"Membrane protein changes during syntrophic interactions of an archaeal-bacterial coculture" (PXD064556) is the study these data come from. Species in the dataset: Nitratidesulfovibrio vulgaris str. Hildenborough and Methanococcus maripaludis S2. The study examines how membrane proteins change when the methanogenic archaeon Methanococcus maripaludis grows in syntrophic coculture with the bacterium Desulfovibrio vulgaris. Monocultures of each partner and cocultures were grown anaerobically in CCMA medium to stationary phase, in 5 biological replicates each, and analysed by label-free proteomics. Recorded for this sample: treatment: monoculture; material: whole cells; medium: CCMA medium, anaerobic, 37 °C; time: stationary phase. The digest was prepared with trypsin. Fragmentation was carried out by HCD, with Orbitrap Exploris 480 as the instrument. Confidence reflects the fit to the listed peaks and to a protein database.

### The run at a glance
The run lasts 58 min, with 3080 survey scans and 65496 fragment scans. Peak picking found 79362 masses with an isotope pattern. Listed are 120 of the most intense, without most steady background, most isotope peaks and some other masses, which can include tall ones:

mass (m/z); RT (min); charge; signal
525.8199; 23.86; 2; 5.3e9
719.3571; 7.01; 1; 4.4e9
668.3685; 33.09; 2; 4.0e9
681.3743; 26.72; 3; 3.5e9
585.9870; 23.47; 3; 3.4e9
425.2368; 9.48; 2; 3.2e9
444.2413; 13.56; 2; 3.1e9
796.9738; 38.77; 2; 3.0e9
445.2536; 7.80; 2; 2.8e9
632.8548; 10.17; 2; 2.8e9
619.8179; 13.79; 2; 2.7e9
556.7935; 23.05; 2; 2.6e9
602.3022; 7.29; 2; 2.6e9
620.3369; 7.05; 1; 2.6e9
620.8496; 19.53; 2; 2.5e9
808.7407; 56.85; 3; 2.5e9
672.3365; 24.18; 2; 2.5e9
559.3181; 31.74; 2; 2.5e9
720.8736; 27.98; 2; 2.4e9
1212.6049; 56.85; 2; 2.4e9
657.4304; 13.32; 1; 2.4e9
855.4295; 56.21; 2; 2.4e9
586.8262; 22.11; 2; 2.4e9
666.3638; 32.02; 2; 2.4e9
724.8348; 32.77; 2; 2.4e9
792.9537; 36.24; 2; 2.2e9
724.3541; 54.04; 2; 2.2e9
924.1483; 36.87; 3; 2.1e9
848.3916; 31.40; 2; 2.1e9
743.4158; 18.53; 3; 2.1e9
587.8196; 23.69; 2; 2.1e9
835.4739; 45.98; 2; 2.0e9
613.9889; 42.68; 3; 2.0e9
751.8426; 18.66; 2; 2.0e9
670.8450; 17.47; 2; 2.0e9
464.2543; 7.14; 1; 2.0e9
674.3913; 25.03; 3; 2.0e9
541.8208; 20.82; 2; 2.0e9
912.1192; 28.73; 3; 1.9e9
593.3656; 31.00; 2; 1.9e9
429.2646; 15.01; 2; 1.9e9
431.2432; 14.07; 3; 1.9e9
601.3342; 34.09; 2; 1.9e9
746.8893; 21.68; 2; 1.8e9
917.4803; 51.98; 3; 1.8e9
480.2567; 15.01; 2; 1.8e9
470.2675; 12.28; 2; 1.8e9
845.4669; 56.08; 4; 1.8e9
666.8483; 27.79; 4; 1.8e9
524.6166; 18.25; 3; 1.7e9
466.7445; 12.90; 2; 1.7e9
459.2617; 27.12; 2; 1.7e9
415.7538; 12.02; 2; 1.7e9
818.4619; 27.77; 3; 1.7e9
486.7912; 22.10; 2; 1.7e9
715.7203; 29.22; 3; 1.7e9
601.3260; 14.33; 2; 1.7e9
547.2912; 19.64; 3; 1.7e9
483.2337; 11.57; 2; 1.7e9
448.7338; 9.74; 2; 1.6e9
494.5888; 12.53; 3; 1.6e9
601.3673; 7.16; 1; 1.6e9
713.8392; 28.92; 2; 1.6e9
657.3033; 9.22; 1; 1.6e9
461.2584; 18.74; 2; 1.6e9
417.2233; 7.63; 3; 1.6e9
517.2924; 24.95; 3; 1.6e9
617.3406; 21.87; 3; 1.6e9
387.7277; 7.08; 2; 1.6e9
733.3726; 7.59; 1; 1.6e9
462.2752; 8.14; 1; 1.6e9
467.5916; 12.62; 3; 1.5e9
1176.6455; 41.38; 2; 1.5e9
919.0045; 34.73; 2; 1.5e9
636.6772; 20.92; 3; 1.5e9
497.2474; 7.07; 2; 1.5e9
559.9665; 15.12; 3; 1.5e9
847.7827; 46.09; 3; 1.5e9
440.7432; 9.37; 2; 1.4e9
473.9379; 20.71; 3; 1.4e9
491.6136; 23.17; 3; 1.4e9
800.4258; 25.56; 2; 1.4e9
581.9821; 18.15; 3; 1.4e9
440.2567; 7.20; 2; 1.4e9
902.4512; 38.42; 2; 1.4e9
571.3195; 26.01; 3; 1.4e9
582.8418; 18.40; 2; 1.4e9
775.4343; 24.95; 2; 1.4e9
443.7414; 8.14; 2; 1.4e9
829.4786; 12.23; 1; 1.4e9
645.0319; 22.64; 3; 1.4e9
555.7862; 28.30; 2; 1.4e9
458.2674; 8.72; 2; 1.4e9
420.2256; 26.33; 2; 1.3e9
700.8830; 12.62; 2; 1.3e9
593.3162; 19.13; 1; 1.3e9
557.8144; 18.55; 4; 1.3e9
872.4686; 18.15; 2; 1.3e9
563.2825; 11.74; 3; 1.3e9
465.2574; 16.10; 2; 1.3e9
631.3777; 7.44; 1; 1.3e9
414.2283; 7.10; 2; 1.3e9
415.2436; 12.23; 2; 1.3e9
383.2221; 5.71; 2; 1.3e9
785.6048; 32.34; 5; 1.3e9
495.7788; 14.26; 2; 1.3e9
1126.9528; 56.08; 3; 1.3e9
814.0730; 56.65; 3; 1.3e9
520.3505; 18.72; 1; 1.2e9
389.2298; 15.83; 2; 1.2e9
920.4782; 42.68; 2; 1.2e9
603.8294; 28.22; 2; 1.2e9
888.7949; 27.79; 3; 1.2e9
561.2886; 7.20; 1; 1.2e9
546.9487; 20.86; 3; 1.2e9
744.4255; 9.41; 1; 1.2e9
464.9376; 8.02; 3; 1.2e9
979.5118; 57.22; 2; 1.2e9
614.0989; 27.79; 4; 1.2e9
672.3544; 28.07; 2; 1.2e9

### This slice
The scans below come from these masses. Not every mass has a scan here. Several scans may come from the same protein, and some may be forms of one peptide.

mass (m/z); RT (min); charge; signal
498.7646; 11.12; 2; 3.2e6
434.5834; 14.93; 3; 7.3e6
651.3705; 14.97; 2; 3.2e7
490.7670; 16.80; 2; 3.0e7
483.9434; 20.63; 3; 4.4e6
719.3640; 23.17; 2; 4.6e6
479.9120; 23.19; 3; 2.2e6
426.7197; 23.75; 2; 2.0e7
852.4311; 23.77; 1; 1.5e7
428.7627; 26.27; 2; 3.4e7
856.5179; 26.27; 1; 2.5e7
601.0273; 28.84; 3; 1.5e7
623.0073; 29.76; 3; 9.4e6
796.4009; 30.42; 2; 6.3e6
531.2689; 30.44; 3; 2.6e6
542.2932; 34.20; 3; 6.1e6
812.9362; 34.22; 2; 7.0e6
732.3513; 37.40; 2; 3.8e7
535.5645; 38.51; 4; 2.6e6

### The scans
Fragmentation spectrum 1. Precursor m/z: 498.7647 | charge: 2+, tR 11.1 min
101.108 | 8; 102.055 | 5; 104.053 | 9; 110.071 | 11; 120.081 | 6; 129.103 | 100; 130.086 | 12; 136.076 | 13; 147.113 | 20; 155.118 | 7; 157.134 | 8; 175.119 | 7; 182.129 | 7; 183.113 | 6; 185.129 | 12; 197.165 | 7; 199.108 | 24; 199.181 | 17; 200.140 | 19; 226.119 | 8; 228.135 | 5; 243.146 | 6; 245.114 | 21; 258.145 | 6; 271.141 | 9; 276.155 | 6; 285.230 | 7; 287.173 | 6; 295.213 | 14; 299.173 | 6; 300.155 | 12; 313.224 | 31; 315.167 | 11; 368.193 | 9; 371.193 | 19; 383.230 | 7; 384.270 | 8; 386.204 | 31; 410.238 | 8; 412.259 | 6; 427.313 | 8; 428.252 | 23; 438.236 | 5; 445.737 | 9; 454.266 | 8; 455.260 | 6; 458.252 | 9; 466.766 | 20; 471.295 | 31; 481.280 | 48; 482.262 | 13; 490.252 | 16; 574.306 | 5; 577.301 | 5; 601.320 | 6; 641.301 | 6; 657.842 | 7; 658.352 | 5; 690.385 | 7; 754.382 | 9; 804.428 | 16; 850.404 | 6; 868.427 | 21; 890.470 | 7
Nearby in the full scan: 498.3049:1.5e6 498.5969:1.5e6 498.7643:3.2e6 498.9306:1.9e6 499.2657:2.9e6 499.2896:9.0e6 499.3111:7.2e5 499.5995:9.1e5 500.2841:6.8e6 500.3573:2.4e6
Interpretation: KNLM(+15.99)AFEK
How sure: 99%
Alternative assignments: -
Peak labels:
mz,ion
101.108,a1
102.055,imm(E)
104.053,imm(M)
120.081,imm(F)
129.103,y1-H2O
130.086,y1-NH3
147.113,y1
226.119,b2-NH3
243.146,b2
258.145,y2-H2O
276.155,y2
466.766,p-CH4SO²⁺
490.252,p-NH3²⁺
574.306,b5
577.301,y5-CH4SO
641.301,y5
690.385,y6-CH4SO
754.382,y6
804.428,y7-CH4SO
850.404,b7
868.427,y7

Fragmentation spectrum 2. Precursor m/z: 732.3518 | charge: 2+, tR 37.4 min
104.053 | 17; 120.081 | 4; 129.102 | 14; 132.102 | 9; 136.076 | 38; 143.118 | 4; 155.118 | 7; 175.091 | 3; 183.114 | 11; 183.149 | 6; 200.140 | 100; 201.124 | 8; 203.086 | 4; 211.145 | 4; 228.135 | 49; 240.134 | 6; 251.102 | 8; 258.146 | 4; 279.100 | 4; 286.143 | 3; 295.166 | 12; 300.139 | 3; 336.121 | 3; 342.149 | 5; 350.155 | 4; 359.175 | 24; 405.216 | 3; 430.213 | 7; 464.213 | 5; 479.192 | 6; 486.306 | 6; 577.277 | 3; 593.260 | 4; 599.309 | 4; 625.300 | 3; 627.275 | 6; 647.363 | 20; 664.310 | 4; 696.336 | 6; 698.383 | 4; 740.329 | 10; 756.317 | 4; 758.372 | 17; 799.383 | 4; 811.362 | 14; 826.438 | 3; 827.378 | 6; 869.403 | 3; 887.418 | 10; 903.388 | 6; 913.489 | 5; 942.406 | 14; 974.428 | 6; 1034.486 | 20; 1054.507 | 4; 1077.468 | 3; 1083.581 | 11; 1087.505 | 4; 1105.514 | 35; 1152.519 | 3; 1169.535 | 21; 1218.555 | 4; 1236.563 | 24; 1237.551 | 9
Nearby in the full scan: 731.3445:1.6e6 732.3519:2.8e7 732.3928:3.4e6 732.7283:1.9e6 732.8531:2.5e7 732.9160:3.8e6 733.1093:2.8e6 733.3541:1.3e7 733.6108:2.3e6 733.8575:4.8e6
Interpretation: NLMAFEKGYDYL
How sure: 99%
Alternative assignments: -
Peak labels:
mz,ion
104.053,imm(M)
120.081,imm(F)
132.102,y1
136.076,imm(Y)
175.091,internal MA-CO
200.140,a2
203.086,internal MA
228.135,b2
240.134,internal EK-H2O
251.102,internal YD-CO
258.146,internal EK
279.100,internal YD
295.166,y2
336.121,internal GYD
342.149,b3-NH3
350.155,internal MAF
359.175,b3
405.216,internal FEK
430.213,b4
464.213,internal KGYD
577.277,b5
758.372,y6
869.403,y7-H2O
887.418,y7
1034.486,y8
1054.507,b9
1087.505,y9-H2O
1105.514,y9
1169.535,b10
1218.555,y10-H2O
1236.563,y10

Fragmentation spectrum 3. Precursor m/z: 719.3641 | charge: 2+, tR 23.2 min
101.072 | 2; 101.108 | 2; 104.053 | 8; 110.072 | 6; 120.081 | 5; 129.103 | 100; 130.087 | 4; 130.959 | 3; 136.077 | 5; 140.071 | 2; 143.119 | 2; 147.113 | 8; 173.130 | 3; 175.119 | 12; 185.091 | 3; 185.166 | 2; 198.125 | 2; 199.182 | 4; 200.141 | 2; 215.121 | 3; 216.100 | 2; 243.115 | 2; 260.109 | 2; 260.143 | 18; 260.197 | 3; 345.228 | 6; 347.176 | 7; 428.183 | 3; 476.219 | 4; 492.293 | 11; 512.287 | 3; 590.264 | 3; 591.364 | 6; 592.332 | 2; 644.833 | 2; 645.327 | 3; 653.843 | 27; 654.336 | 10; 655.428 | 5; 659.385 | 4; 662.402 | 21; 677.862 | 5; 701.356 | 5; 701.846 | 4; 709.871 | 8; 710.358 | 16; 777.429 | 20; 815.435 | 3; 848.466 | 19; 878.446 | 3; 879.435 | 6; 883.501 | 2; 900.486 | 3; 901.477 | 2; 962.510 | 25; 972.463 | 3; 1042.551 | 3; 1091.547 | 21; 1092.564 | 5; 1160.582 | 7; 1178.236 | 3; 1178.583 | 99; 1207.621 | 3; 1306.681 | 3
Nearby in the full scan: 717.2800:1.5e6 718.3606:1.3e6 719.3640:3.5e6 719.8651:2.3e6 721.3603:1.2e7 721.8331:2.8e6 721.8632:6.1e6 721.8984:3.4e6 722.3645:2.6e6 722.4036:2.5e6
Interpretation: MKSENADAVFGIR
How sure: 99%
Alternative assignments: -
Peak labels:
mz,ion
101.108,imm(K)
104.053,imm(M)
120.081,imm(F)
175.119,y1
243.115,b2-NH3
260.143,b2
345.228,y3
347.176,b3
476.219,b4
492.293,y4
590.264,b5
591.364,y5
644.833,y12-H2O²⁺
645.327,y12-NH3²⁺
653.843,y12²⁺
662.402,y6
710.358,p-H2O²⁺
777.429,y7
848.466,y8
962.510,y9
1091.547,y10
1160.582,y11-H2O
1178.583,y11
1306.681,y12

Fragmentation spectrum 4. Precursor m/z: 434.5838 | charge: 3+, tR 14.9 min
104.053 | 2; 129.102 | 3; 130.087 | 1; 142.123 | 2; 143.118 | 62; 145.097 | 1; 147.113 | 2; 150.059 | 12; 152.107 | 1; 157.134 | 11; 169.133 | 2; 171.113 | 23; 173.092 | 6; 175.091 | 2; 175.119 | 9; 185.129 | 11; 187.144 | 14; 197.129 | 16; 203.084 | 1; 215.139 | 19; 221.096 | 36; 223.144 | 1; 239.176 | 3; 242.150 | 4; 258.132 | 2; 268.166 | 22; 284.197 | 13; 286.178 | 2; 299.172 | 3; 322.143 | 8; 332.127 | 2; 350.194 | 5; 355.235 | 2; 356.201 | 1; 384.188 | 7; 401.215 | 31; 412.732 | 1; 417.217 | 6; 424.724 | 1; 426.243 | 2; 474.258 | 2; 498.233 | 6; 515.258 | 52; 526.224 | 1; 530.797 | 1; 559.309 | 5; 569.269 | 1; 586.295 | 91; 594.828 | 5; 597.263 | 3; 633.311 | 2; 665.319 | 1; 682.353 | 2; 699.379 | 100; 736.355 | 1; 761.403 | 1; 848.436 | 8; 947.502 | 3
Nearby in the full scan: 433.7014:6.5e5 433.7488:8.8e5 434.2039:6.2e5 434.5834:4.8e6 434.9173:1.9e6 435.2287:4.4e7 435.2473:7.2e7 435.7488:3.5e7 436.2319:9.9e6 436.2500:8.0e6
Interpretation: LAGLVSKEEVEK
How sure: 45%
Alternative assignments: LAGIVSKEEVEK [45%]
Mass alone cannot separate the I and L versions.
Peak labels under the best match:
mz,ion
129.102,y1-H2O
130.087,y1-NH3
147.113,y1
157.134,a2
185.129,b2
242.150,b3
355.235,b4
424.724,y7²⁺
474.258,y8²⁺
530.797,y9²⁺
559.309,y10²⁺
594.828,y11²⁺
633.311,y5
761.403,y6
848.436,y7
947.502,y8
Probable co-eluting peptide: GILANPER, charge 2, m/z 435.25; its peaks: b2 171.113, y1 175.119, b3 284.197, y3 401.215, y4 515.258, y5 586.295, y6 699.379

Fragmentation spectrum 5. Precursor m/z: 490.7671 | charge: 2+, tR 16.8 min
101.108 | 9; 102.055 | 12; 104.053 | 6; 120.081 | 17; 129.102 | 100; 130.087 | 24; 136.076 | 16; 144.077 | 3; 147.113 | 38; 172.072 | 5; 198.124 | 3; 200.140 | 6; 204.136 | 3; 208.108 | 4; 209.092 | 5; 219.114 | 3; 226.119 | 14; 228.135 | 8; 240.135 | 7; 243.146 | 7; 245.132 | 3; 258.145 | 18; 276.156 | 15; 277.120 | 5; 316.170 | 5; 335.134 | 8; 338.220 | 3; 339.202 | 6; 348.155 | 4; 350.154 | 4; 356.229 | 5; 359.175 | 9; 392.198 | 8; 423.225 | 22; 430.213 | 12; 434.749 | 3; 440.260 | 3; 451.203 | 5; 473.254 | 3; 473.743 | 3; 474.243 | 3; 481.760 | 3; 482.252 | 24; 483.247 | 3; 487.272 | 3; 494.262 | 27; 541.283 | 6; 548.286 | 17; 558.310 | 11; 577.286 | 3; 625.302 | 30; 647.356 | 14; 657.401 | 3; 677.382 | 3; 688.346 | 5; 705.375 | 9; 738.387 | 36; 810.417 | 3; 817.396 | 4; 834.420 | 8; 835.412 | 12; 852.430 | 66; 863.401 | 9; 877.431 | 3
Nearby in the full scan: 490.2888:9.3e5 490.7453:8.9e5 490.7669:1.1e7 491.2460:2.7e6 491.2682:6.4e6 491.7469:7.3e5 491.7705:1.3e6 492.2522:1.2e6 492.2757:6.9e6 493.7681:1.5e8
Relative to scan 1, this peptide measures about 16.00 Da lighter. The peaks in common include that scan's b2, y1 and y2. Moved by the same mass: that scan's b5 to 558.310, b7 to 834.420, y5 to 625.302, y6 to 738.387, y7 to 852.430.
Interpretation: KNLMAFEK
How sure: 99%
Alternative assignments: -
Peak labels:
mz,ion
101.108,a1
102.055,imm(E)
104.053,imm(M)
120.081,imm(F)
129.102,y1-H2O
130.087,y1-NH3
147.113,y1
200.140,internal NL-CO
219.114,internal AF
226.119,b2-NH3
228.135,internal NL
243.146,b2
245.132,internal LM
258.145,y2-H2O
276.156,y2
277.120,internal FE
316.170,internal LMA
338.220,b3-H2O
339.202,b3-NH3
348.155,internal AFE
350.154,internal MAF
356.229,b3
359.175,internal NLM
423.225,y3
430.213,internal NLMA
481.760,p-H2O²⁺
482.252,p-NH3²⁺
487.272,b4
494.262,y4
541.283,b5-NH3
558.310,b5
625.302,y5
677.382,a6
688.346,b6-NH3
705.375,b6
738.387,y6
817.396,b7-NH3
834.420,b7
852.430,y7
Probable co-eluting peptide: NGYVGVGMGK, charge 2, m/z 491.25; its peaks: b2 172.072, y2 204.136, b3 335.134, y4 392.198, y6 548.286, y7 647.356, y8 810.417

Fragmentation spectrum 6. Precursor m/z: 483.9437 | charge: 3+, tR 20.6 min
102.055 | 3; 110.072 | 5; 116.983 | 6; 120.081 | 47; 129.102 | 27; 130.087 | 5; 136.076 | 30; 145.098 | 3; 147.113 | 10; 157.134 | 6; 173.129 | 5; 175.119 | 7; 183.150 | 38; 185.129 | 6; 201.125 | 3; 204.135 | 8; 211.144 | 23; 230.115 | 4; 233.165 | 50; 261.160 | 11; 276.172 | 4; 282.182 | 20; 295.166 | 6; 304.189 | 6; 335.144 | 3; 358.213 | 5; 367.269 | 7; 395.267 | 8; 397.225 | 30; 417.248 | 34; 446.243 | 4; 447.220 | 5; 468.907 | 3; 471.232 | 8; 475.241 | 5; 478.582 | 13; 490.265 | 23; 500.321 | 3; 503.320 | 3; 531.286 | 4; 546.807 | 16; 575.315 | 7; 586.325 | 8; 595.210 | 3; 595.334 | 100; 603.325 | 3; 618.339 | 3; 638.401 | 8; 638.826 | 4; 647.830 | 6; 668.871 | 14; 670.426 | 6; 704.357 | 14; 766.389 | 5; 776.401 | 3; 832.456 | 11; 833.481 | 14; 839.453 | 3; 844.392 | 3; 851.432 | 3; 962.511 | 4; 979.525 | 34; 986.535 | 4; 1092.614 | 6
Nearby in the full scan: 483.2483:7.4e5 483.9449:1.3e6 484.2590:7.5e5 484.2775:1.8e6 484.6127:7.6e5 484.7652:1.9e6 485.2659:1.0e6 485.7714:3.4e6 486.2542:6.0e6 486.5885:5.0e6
Interpretation: IFPIFKEKNEGK
How sure: 99%
Alternative assignments: -
Peak labels:
mz,ion
102.055,imm(E)
120.081,imm(F)
129.102,y1-H2O
130.087,y1-NH3
147.113,y1
183.150,internal PI-CO
204.135,y2
211.144,internal PI
233.165,a2
261.160,b2
276.172,internal FK
358.213,b3
397.225,y10³⁺
447.220,y4
490.265,y8²⁺
546.807,y9²⁺
575.315,y5
586.325,y10-H2O²⁺
595.334,y10²⁺
668.871,y11²⁺
704.357,y6
832.456,y7
979.525,y8
1092.614,y9

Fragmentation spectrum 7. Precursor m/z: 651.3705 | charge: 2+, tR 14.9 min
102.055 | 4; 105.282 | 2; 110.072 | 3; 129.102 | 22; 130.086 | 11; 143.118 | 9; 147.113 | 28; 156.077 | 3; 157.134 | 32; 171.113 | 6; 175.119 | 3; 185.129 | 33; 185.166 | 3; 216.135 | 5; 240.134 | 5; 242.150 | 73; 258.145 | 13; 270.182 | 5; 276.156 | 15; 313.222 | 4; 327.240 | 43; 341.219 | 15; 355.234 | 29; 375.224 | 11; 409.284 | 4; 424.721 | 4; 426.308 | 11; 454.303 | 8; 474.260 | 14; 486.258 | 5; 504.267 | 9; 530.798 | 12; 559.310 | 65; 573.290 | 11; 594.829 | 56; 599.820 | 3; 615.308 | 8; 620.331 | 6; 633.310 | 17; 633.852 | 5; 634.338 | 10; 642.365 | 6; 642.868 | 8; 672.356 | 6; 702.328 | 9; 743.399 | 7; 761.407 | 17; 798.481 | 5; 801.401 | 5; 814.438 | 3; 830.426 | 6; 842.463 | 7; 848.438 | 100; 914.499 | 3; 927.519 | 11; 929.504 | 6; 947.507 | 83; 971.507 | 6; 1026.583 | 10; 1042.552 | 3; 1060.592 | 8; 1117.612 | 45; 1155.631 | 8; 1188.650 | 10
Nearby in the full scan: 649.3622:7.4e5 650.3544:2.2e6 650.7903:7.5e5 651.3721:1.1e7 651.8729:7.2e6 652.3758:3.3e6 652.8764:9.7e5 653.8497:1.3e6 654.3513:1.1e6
Interpretation: LAGLVSKEEVEK
How sure: 50%
Alternative assignments: LAGIVSKEEVEK [50%]
Mass alone cannot separate the I and L versions.
Peak labels under the best match:
mz,ion
102.055,imm(E)
129.102,y1-H2O
130.086,y1-NH3
143.118,internal GL-CO
147.113,y1
157.134,a2
171.113,internal GL
185.129,b2
216.135,internal SK
242.150,b3
258.145,y2-H2O
270.182,internal GLV
276.156,y2
327.240,a4
341.219,internal AGLV
355.234,b4
375.224,y3
424.721,y7²⁺
426.308,a5
454.303,b5
474.260,y8²⁺
486.258,y4-H2O
504.267,y4
530.798,y9²⁺
559.310,y10²⁺
594.829,y11²⁺
633.310,y5
642.365,p-H2O²⁺
642.868,p-H2O²⁺ 13C
743.399,y6-H2O
761.407,y6
798.481,b8
830.426,y7-H2O
848.438,y7
927.519,b9
929.504,y8-H2O
947.507,y8
1026.583,b10
1060.592,y9
1117.612,y10
1155.631,b11
1188.650,y11

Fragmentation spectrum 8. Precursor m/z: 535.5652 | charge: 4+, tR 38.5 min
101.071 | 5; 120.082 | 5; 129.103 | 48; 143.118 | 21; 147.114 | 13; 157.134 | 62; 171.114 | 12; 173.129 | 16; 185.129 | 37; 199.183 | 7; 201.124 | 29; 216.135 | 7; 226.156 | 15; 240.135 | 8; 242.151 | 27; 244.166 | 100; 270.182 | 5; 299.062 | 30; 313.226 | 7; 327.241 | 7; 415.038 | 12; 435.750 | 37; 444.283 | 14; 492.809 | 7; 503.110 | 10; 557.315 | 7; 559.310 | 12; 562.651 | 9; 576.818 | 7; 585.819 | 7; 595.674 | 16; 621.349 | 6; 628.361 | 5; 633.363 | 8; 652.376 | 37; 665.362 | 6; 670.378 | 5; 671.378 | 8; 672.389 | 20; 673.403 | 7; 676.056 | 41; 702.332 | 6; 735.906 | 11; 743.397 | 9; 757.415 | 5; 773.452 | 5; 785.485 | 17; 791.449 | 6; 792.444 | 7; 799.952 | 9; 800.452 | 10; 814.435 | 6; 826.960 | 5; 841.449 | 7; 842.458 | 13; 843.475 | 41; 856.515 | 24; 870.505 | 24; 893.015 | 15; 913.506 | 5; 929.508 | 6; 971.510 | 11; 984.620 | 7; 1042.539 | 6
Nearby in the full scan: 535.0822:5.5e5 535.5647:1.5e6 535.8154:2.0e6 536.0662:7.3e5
Interpretation: LAGLVSKEEVEKALLDSIPK
How sure: 50%
Alternative assignments: LAGIVSKEEVEKALLDSIPK [50%]
Mass alone cannot separate the I and L versions.
Peak labels under the best match:
mz,ion
129.103,y1-H2O
143.118,internal GL-CO
147.114,y1
157.134,a2
171.114,internal GL
173.129,internal SI-CO
185.129,b2
201.124,internal SI
216.135,internal SK
226.156,y2-H2O
242.151,b3
244.166,y2
270.182,internal GLV
313.226,internal KAL
444.283,y4
492.809,y9²⁺
559.310,y5
562.651,y15³⁺
595.674,y16³⁺
633.363,y17³⁺
652.376,y18³⁺
671.378,y12²⁺
672.389,y6
676.056,y19³⁺
735.906,y13²⁺
785.485,y7
791.449,y14-NH3²⁺
799.952,y14²⁺
800.452,y14²⁺ 13C
843.475,y15²⁺
856.515,y8
893.015,y16²⁺
984.620,y9

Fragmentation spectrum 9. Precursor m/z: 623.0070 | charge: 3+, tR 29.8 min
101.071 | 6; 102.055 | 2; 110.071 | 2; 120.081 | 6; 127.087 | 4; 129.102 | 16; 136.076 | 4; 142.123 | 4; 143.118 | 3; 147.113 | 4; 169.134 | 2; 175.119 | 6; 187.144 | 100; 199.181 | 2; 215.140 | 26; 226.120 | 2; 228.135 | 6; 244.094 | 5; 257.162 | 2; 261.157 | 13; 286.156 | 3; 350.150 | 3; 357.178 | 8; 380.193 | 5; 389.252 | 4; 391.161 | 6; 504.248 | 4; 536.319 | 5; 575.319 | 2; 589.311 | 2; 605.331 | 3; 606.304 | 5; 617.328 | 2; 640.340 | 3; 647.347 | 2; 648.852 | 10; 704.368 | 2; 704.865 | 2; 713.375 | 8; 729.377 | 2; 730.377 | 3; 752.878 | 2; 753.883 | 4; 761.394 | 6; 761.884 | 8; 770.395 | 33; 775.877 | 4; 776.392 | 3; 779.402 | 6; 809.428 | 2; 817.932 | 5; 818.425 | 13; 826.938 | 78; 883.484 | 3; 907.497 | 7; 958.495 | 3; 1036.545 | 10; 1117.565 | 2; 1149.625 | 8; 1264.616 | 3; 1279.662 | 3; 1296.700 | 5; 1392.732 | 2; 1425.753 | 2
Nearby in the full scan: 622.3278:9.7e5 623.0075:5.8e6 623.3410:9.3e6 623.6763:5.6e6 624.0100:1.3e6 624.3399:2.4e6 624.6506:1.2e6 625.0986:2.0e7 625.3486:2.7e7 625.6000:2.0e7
Interpretation: TIINEFLEKNEFKNK
How sure: 99%
Alternative assignments: -
Peak labels:
mz,ion
102.055,imm(E)
120.081,imm(F)
129.102,y1-H2O
147.113,y1
187.144,a2
215.140,b2
228.135,internal IN
244.094,internal NE
261.157,y2
357.178,internal INE
389.252,y3
391.161,internal NEF
504.248,internal INEF
536.319,y4
575.319,y9²⁺
617.328,p-NH3³⁺
640.340,y10-NH3²⁺
647.347,y5-H2O
648.852,y10²⁺
704.368,y11-H2O²⁺
704.865,y11-NH3²⁺
713.375,y11²⁺
761.394,y6-H2O
761.884,y12-NH3²⁺
770.395,y12²⁺
779.402,y6
817.932,y13-H2O²⁺
818.425,y13-NH3²⁺
826.938,y13²⁺
883.484,y14²⁺
907.497,y7
1036.545,y8
1149.625,y9
1279.662,y10-NH3
1296.700,y10
1425.753,y11

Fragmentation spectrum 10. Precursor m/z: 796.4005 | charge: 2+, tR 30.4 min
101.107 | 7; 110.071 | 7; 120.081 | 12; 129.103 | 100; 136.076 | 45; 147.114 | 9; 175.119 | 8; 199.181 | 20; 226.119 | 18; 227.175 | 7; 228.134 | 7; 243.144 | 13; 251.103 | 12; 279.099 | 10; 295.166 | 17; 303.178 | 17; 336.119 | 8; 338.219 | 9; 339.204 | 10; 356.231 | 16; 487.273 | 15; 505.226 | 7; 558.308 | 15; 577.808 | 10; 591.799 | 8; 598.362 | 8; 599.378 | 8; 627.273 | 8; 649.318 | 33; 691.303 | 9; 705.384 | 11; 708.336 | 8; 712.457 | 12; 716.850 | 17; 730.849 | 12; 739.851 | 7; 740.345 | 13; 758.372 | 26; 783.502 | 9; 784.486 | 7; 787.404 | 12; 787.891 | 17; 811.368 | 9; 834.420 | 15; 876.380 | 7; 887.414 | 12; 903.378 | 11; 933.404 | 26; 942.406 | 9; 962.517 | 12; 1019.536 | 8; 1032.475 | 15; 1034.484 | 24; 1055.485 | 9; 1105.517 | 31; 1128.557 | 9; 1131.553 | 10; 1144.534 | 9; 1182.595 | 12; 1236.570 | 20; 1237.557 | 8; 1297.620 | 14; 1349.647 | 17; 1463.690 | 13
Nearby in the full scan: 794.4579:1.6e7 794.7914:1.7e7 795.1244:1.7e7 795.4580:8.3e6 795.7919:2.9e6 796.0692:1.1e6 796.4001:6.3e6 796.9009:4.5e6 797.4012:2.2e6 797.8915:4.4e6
Relative to scan 2, the neutral mass is about 128.10 Da heavier. The peaks in common include scan 2's y2, y6, y7, y8, y9 and y10. Shifted by that mass: that scan's b2 to 356.231 (b3 here), b3 to 487.273 (b4 here), b4 to 558.308 (b5 here), b5 to 705.384 (b6 here), b9 to 1182.595 (b10 here).
Interpretation: KNLMAFEKGYDYL
How sure: 99%
Alternative assignments: -
Peak labels:
mz,ion
101.107,a1
120.081,imm(F)
136.076,imm(Y)
226.119,b2-NH3
228.134,internal NL
243.144,b2
251.103,internal YD-CO
279.099,internal YD
295.166,y2
336.119,internal GYD
338.219,b3-H2O
339.204,b3-NH3
356.231,b3
487.273,b4
558.308,b5
591.799,b10²⁺
649.318,b11²⁺
705.384,b6
730.849,b12²⁺
758.372,y6
787.404,p-H2O²⁺
787.891,p-NH3²⁺
834.420,b7
887.414,y7
962.517,b8
1019.536,b9
1034.484,y8
1105.517,y9
1182.595,b10
1236.570,y10
1297.620,b11
1349.647,y11
1463.690,y12

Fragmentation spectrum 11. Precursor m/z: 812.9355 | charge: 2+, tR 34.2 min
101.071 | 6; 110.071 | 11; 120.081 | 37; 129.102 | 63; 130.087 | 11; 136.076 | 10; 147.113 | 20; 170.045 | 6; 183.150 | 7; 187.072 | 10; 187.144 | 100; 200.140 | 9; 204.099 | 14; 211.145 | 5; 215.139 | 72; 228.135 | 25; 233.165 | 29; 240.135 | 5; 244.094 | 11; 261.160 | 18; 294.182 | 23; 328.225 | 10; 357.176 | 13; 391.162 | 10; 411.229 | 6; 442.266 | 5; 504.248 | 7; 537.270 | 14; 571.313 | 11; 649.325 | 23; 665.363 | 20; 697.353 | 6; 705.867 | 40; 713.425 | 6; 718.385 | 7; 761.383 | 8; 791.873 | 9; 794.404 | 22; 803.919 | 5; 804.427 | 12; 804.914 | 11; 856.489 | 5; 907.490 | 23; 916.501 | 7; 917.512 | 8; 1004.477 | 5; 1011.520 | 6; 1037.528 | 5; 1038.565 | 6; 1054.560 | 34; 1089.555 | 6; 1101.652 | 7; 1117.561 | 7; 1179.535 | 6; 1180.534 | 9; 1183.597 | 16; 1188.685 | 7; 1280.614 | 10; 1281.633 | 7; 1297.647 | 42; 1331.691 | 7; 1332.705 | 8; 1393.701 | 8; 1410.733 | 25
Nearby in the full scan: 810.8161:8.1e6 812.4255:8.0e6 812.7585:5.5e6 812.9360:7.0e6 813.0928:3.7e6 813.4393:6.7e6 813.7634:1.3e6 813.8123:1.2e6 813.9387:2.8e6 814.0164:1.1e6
Relative to scan 9, this peptide measures about 242.14 Da lighter. The peaks in common include scan 9's b2 and y1. Shifted by that mass: scan 9's y4 to 294.182 (y2 here), y6 to 537.270 (y4 here), y7 to 665.363 (y5 here), y8 to 794.404 (y6 here), y9 to 907.490 (y7 here).
Interpretation: TIINEFLEKNEFK
How sure: 99%
Alternative assignments: -
Peak labels:
mz,ion
120.081,imm(F)
129.102,y1-H2O
130.087,y1-NH3
147.113,y1
187.144,a2
200.140,internal IN-CO
215.139,b2
228.135,internal IN
233.165,internal FL-CO
244.094,internal NE
261.160,internal FL
294.182,y2
328.225,b3
357.176,internal INE
391.162,internal NEF
442.266,b4
504.248,internal INEF
537.270,y4
571.313,b5
649.325,y10²⁺
665.363,y5
697.353,y11-NH3²⁺
705.867,y11²⁺
718.385,b6
794.404,y6
804.427,p-NH3²⁺
907.490,y7
1037.528,y8-NH3
1054.560,y8
1183.597,y9
1280.614,y10-NH3
1297.647,y10
1331.691,b11
1332.705,b11 13C
1393.701,y11-NH3
1410.733,y11

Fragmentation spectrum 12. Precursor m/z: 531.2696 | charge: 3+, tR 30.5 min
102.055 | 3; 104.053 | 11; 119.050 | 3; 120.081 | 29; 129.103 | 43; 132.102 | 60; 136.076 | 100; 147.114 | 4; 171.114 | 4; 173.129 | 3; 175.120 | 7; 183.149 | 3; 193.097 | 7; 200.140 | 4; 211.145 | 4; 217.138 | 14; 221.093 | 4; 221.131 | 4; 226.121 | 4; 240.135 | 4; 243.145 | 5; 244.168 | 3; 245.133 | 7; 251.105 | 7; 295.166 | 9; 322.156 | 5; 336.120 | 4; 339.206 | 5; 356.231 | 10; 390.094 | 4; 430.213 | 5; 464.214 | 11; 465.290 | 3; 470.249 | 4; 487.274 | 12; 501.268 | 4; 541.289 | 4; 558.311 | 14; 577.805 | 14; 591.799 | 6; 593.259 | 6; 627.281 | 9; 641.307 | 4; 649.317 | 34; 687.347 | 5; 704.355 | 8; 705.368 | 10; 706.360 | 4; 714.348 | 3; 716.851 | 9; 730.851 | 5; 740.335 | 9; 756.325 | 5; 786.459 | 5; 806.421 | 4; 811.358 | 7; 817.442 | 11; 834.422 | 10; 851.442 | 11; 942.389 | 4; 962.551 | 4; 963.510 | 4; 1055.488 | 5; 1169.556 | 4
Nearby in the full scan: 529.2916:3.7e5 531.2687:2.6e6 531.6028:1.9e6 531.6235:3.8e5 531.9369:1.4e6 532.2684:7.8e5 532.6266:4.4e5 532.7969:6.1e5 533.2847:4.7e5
Same neutral mass as scan 10, at another charge and at about the same time. Shared peaks include scan 10's b4, b5, b6, b7, b10²⁺, b11²⁺, b12²⁺ and y2.
Interpretation: KNLMAFEKGYDYL
How sure: 99%
Alternative assignments: -
Peak labels:
mz,ion
102.055,imm(E)
104.053,imm(M)
120.081,imm(F)
132.102,y1
136.076,imm(Y)
193.097,internal GY-CO
217.138,internal LM-CO
221.093,internal GY
226.121,b2-NH3
243.145,b2
245.133,internal LM
295.166,y2
336.120,internal GYD
339.206,b3-NH3
356.231,b3
430.213,internal NLMA
464.214,internal KGYD
470.249,b4-NH3
487.274,b4
501.268,b9-H2O²⁺
541.289,b5-NH3
558.311,b5
591.799,b10²⁺
649.317,b11²⁺
705.368,b6
730.851,b12²⁺
806.421,a7
834.422,b7

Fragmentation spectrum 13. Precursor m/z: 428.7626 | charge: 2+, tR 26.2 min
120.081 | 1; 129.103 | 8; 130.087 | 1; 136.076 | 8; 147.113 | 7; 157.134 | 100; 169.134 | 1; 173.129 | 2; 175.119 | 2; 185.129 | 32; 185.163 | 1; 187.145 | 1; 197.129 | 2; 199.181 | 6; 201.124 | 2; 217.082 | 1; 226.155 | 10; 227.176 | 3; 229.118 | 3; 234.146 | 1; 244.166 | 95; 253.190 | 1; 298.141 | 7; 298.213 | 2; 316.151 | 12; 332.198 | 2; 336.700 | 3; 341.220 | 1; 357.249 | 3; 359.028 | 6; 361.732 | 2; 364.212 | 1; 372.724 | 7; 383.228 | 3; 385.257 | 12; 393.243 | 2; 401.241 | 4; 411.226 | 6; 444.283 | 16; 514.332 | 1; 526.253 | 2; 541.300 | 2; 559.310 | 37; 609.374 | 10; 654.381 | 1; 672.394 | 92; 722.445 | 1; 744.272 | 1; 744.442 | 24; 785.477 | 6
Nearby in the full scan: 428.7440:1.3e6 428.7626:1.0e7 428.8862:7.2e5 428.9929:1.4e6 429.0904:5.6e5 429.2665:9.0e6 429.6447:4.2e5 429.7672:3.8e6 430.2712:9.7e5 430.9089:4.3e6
Interpretation: ALLDSIPK
How sure: 99%
Alternative assignments: -
Peak labels:
mz,ion
129.103,y1-H2O
130.087,y1-NH3
147.113,y1
157.134,a2
173.129,internal SI-CO
185.129,b2
199.181,internal LL-CO
201.124,internal SI
226.155,y2-H2O
227.176,internal LL
229.118,internal LD
244.166,y2
298.141,internal LDS-H2O
298.213,b3
316.151,internal LDS
336.700,y6²⁺
357.249,y3
393.243,y7²⁺
444.283,y4
541.300,y5-H2O
559.310,y5
654.381,y6-H2O
672.394,y6
785.477,y7

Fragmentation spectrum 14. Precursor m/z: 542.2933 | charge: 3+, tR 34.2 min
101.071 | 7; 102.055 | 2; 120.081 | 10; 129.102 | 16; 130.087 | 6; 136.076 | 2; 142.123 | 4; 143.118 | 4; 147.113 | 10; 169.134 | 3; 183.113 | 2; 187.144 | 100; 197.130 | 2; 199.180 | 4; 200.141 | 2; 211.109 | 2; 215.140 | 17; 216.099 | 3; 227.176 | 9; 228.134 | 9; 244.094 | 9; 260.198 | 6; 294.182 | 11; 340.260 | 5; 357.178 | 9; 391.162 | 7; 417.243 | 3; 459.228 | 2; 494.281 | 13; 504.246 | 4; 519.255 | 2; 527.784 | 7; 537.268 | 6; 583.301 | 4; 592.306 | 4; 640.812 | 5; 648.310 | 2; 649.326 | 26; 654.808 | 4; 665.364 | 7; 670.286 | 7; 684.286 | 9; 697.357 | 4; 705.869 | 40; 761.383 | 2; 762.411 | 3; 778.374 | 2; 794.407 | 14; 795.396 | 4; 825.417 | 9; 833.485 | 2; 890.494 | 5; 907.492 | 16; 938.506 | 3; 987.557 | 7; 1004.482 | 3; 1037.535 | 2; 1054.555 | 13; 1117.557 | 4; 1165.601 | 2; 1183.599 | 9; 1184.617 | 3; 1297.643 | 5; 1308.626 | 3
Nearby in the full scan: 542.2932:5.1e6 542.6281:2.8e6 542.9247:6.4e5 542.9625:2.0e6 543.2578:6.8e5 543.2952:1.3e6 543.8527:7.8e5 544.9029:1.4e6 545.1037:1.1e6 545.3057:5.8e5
The same neutral mass as scan 11, at another charge and at about the same time. Recurring here: that scan's y5, y6, y7, y8, y9, y10, y10²⁺ and y11²⁺.
Interpretation: TIINEFLEKNEFK
How sure: 99%
Alternative assignments: -
Peak labels:
mz,ion
102.055,imm(E)
120.081,imm(F)
129.102,y1-H2O
130.087,y1-NH3
147.113,y1
187.144,a2
197.130,b2-H2O
199.180,internal II-CO
200.141,internal IN-CO
215.140,b2
216.099,internal NE-CO
227.176,internal II
228.134,internal IN
244.094,internal NE
294.182,y2
357.178,internal INE
391.162,internal NEF
504.246,internal INEF
519.255,y4-H2O
527.784,y8²⁺
537.268,y4
583.301,y9-H2O²⁺
592.306,y9²⁺
640.812,y10-NH3²⁺
649.326,y10²⁺
665.364,y5
697.357,y11-NH3²⁺
705.869,y11²⁺
762.411,y12²⁺
794.407,y6
907.492,y7
1037.535,y8-NH3
1054.555,y8
1165.601,y9-H2O
1183.599,y9
1297.643,y10

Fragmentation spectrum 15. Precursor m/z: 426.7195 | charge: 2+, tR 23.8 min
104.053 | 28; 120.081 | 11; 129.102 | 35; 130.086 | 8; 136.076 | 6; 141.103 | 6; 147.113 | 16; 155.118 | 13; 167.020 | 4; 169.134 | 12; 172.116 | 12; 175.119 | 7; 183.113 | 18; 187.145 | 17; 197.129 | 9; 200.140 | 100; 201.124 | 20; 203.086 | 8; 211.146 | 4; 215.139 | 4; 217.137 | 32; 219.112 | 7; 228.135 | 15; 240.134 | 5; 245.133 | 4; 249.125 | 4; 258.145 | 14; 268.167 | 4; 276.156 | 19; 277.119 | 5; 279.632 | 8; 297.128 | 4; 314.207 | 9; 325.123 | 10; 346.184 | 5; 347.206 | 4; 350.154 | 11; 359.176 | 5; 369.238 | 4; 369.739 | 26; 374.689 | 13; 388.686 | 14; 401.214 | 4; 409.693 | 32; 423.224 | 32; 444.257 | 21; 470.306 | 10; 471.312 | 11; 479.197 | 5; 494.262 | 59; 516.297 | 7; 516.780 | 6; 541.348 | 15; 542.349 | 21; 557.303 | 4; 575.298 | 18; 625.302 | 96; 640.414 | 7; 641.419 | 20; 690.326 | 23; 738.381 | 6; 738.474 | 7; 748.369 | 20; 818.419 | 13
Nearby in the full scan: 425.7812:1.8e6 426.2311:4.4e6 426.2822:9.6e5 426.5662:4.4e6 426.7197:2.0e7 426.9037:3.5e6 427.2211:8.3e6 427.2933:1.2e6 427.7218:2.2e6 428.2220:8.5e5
Compared with scan 5, the neutral mass is about 128.10 Da lighter. Shared peaks include that scan's y1, y2, y3, y4, y5 and y6. Shifted by that mass: that scan's b3 to 228.135 (b2 here), b4 to 359.176 (b3 here).
Interpretation: NLMAFEK
How sure: 99%
Alternative assignments: -
Peak labels:
mz,ion
104.053,imm(M)
120.081,imm(F)
129.102,y1-H2O
130.086,y1-NH3
147.113,y1
200.140,a2
203.086,internal MA
219.112,internal AF
228.135,b2
249.125,internal FE-CO
258.145,y2-H2O
276.156,y2
277.119,internal FE
350.154,internal MAF
359.176,b3
423.224,y3
479.197,internal MAFE
494.262,y4
625.302,y5
738.381,y6
Probable co-eluting peptide: MITLKDMPTAR, charge 3, m/z 426.23; its peaks: y1 175.119, b2 245.133, y3 347.206, y4 444.257, y5 575.298, y6 690.326, y7 818.419

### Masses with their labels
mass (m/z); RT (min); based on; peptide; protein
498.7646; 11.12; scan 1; KNLM(+15.99)AFEK; korG
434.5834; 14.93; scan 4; LAGLVSKEEVEK (I or L uncertain); korG
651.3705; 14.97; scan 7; LAGLVSKEEVEK (I or L uncertain); korG
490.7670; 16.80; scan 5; KNLMAFEK; korG
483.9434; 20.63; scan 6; IFPIFKEKNEGK; Glycosyl transferase, family 2 (Q6LZN4)
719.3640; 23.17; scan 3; MKSENADAVFGIR; Glycosyl transferase, family 2 (Q6LZN4)
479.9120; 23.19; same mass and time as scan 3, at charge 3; MKSENADAVFGIR; Glycosyl transferase, family 2 (Q6LZN4)
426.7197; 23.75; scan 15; NLMAFEK; korG
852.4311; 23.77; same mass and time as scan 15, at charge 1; NLMAFEK; korG
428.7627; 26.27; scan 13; ALLDSIPK; korG
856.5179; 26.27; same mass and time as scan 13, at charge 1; ALLDSIPK; korG
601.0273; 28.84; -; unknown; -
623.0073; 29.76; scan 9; TIINEFLEKNEFKNK; Glycosyl transferase, family 2 (Q6LZN4)
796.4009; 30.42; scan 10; KNLMAFEKGYDYL; korG
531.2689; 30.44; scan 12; KNLMAFEKGYDYL; korG
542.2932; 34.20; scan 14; TIINEFLEKNEFK; Glycosyl transferase, family 2 (Q6LZN4)
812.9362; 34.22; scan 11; TIINEFLEKNEFK; Glycosyl transferase, family 2 (Q6LZN4)
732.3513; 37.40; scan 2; NLMAFEKGYDYL; korG
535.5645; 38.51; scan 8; LAGLVSKEEVEKALLDSIPK (I or L uncertain); korG

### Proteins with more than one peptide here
- Scans 1, 2, 4, 5, 7, 8, 10, 12, 13 and 15: 7 peptides of 2-oxoglutarate oxidoreductase gamma subunit (korG, Q6LXN4). These scans cover residues 141-160 and 165-177 of its 177 residues.
- Scans 3, 6, 9, 11 and 14: 4 peptides of Glycosyl transferase, family 2 (MMP0590, Q6LZN4). These scans cover residues 42-68 and 108-120 of its 232 residues.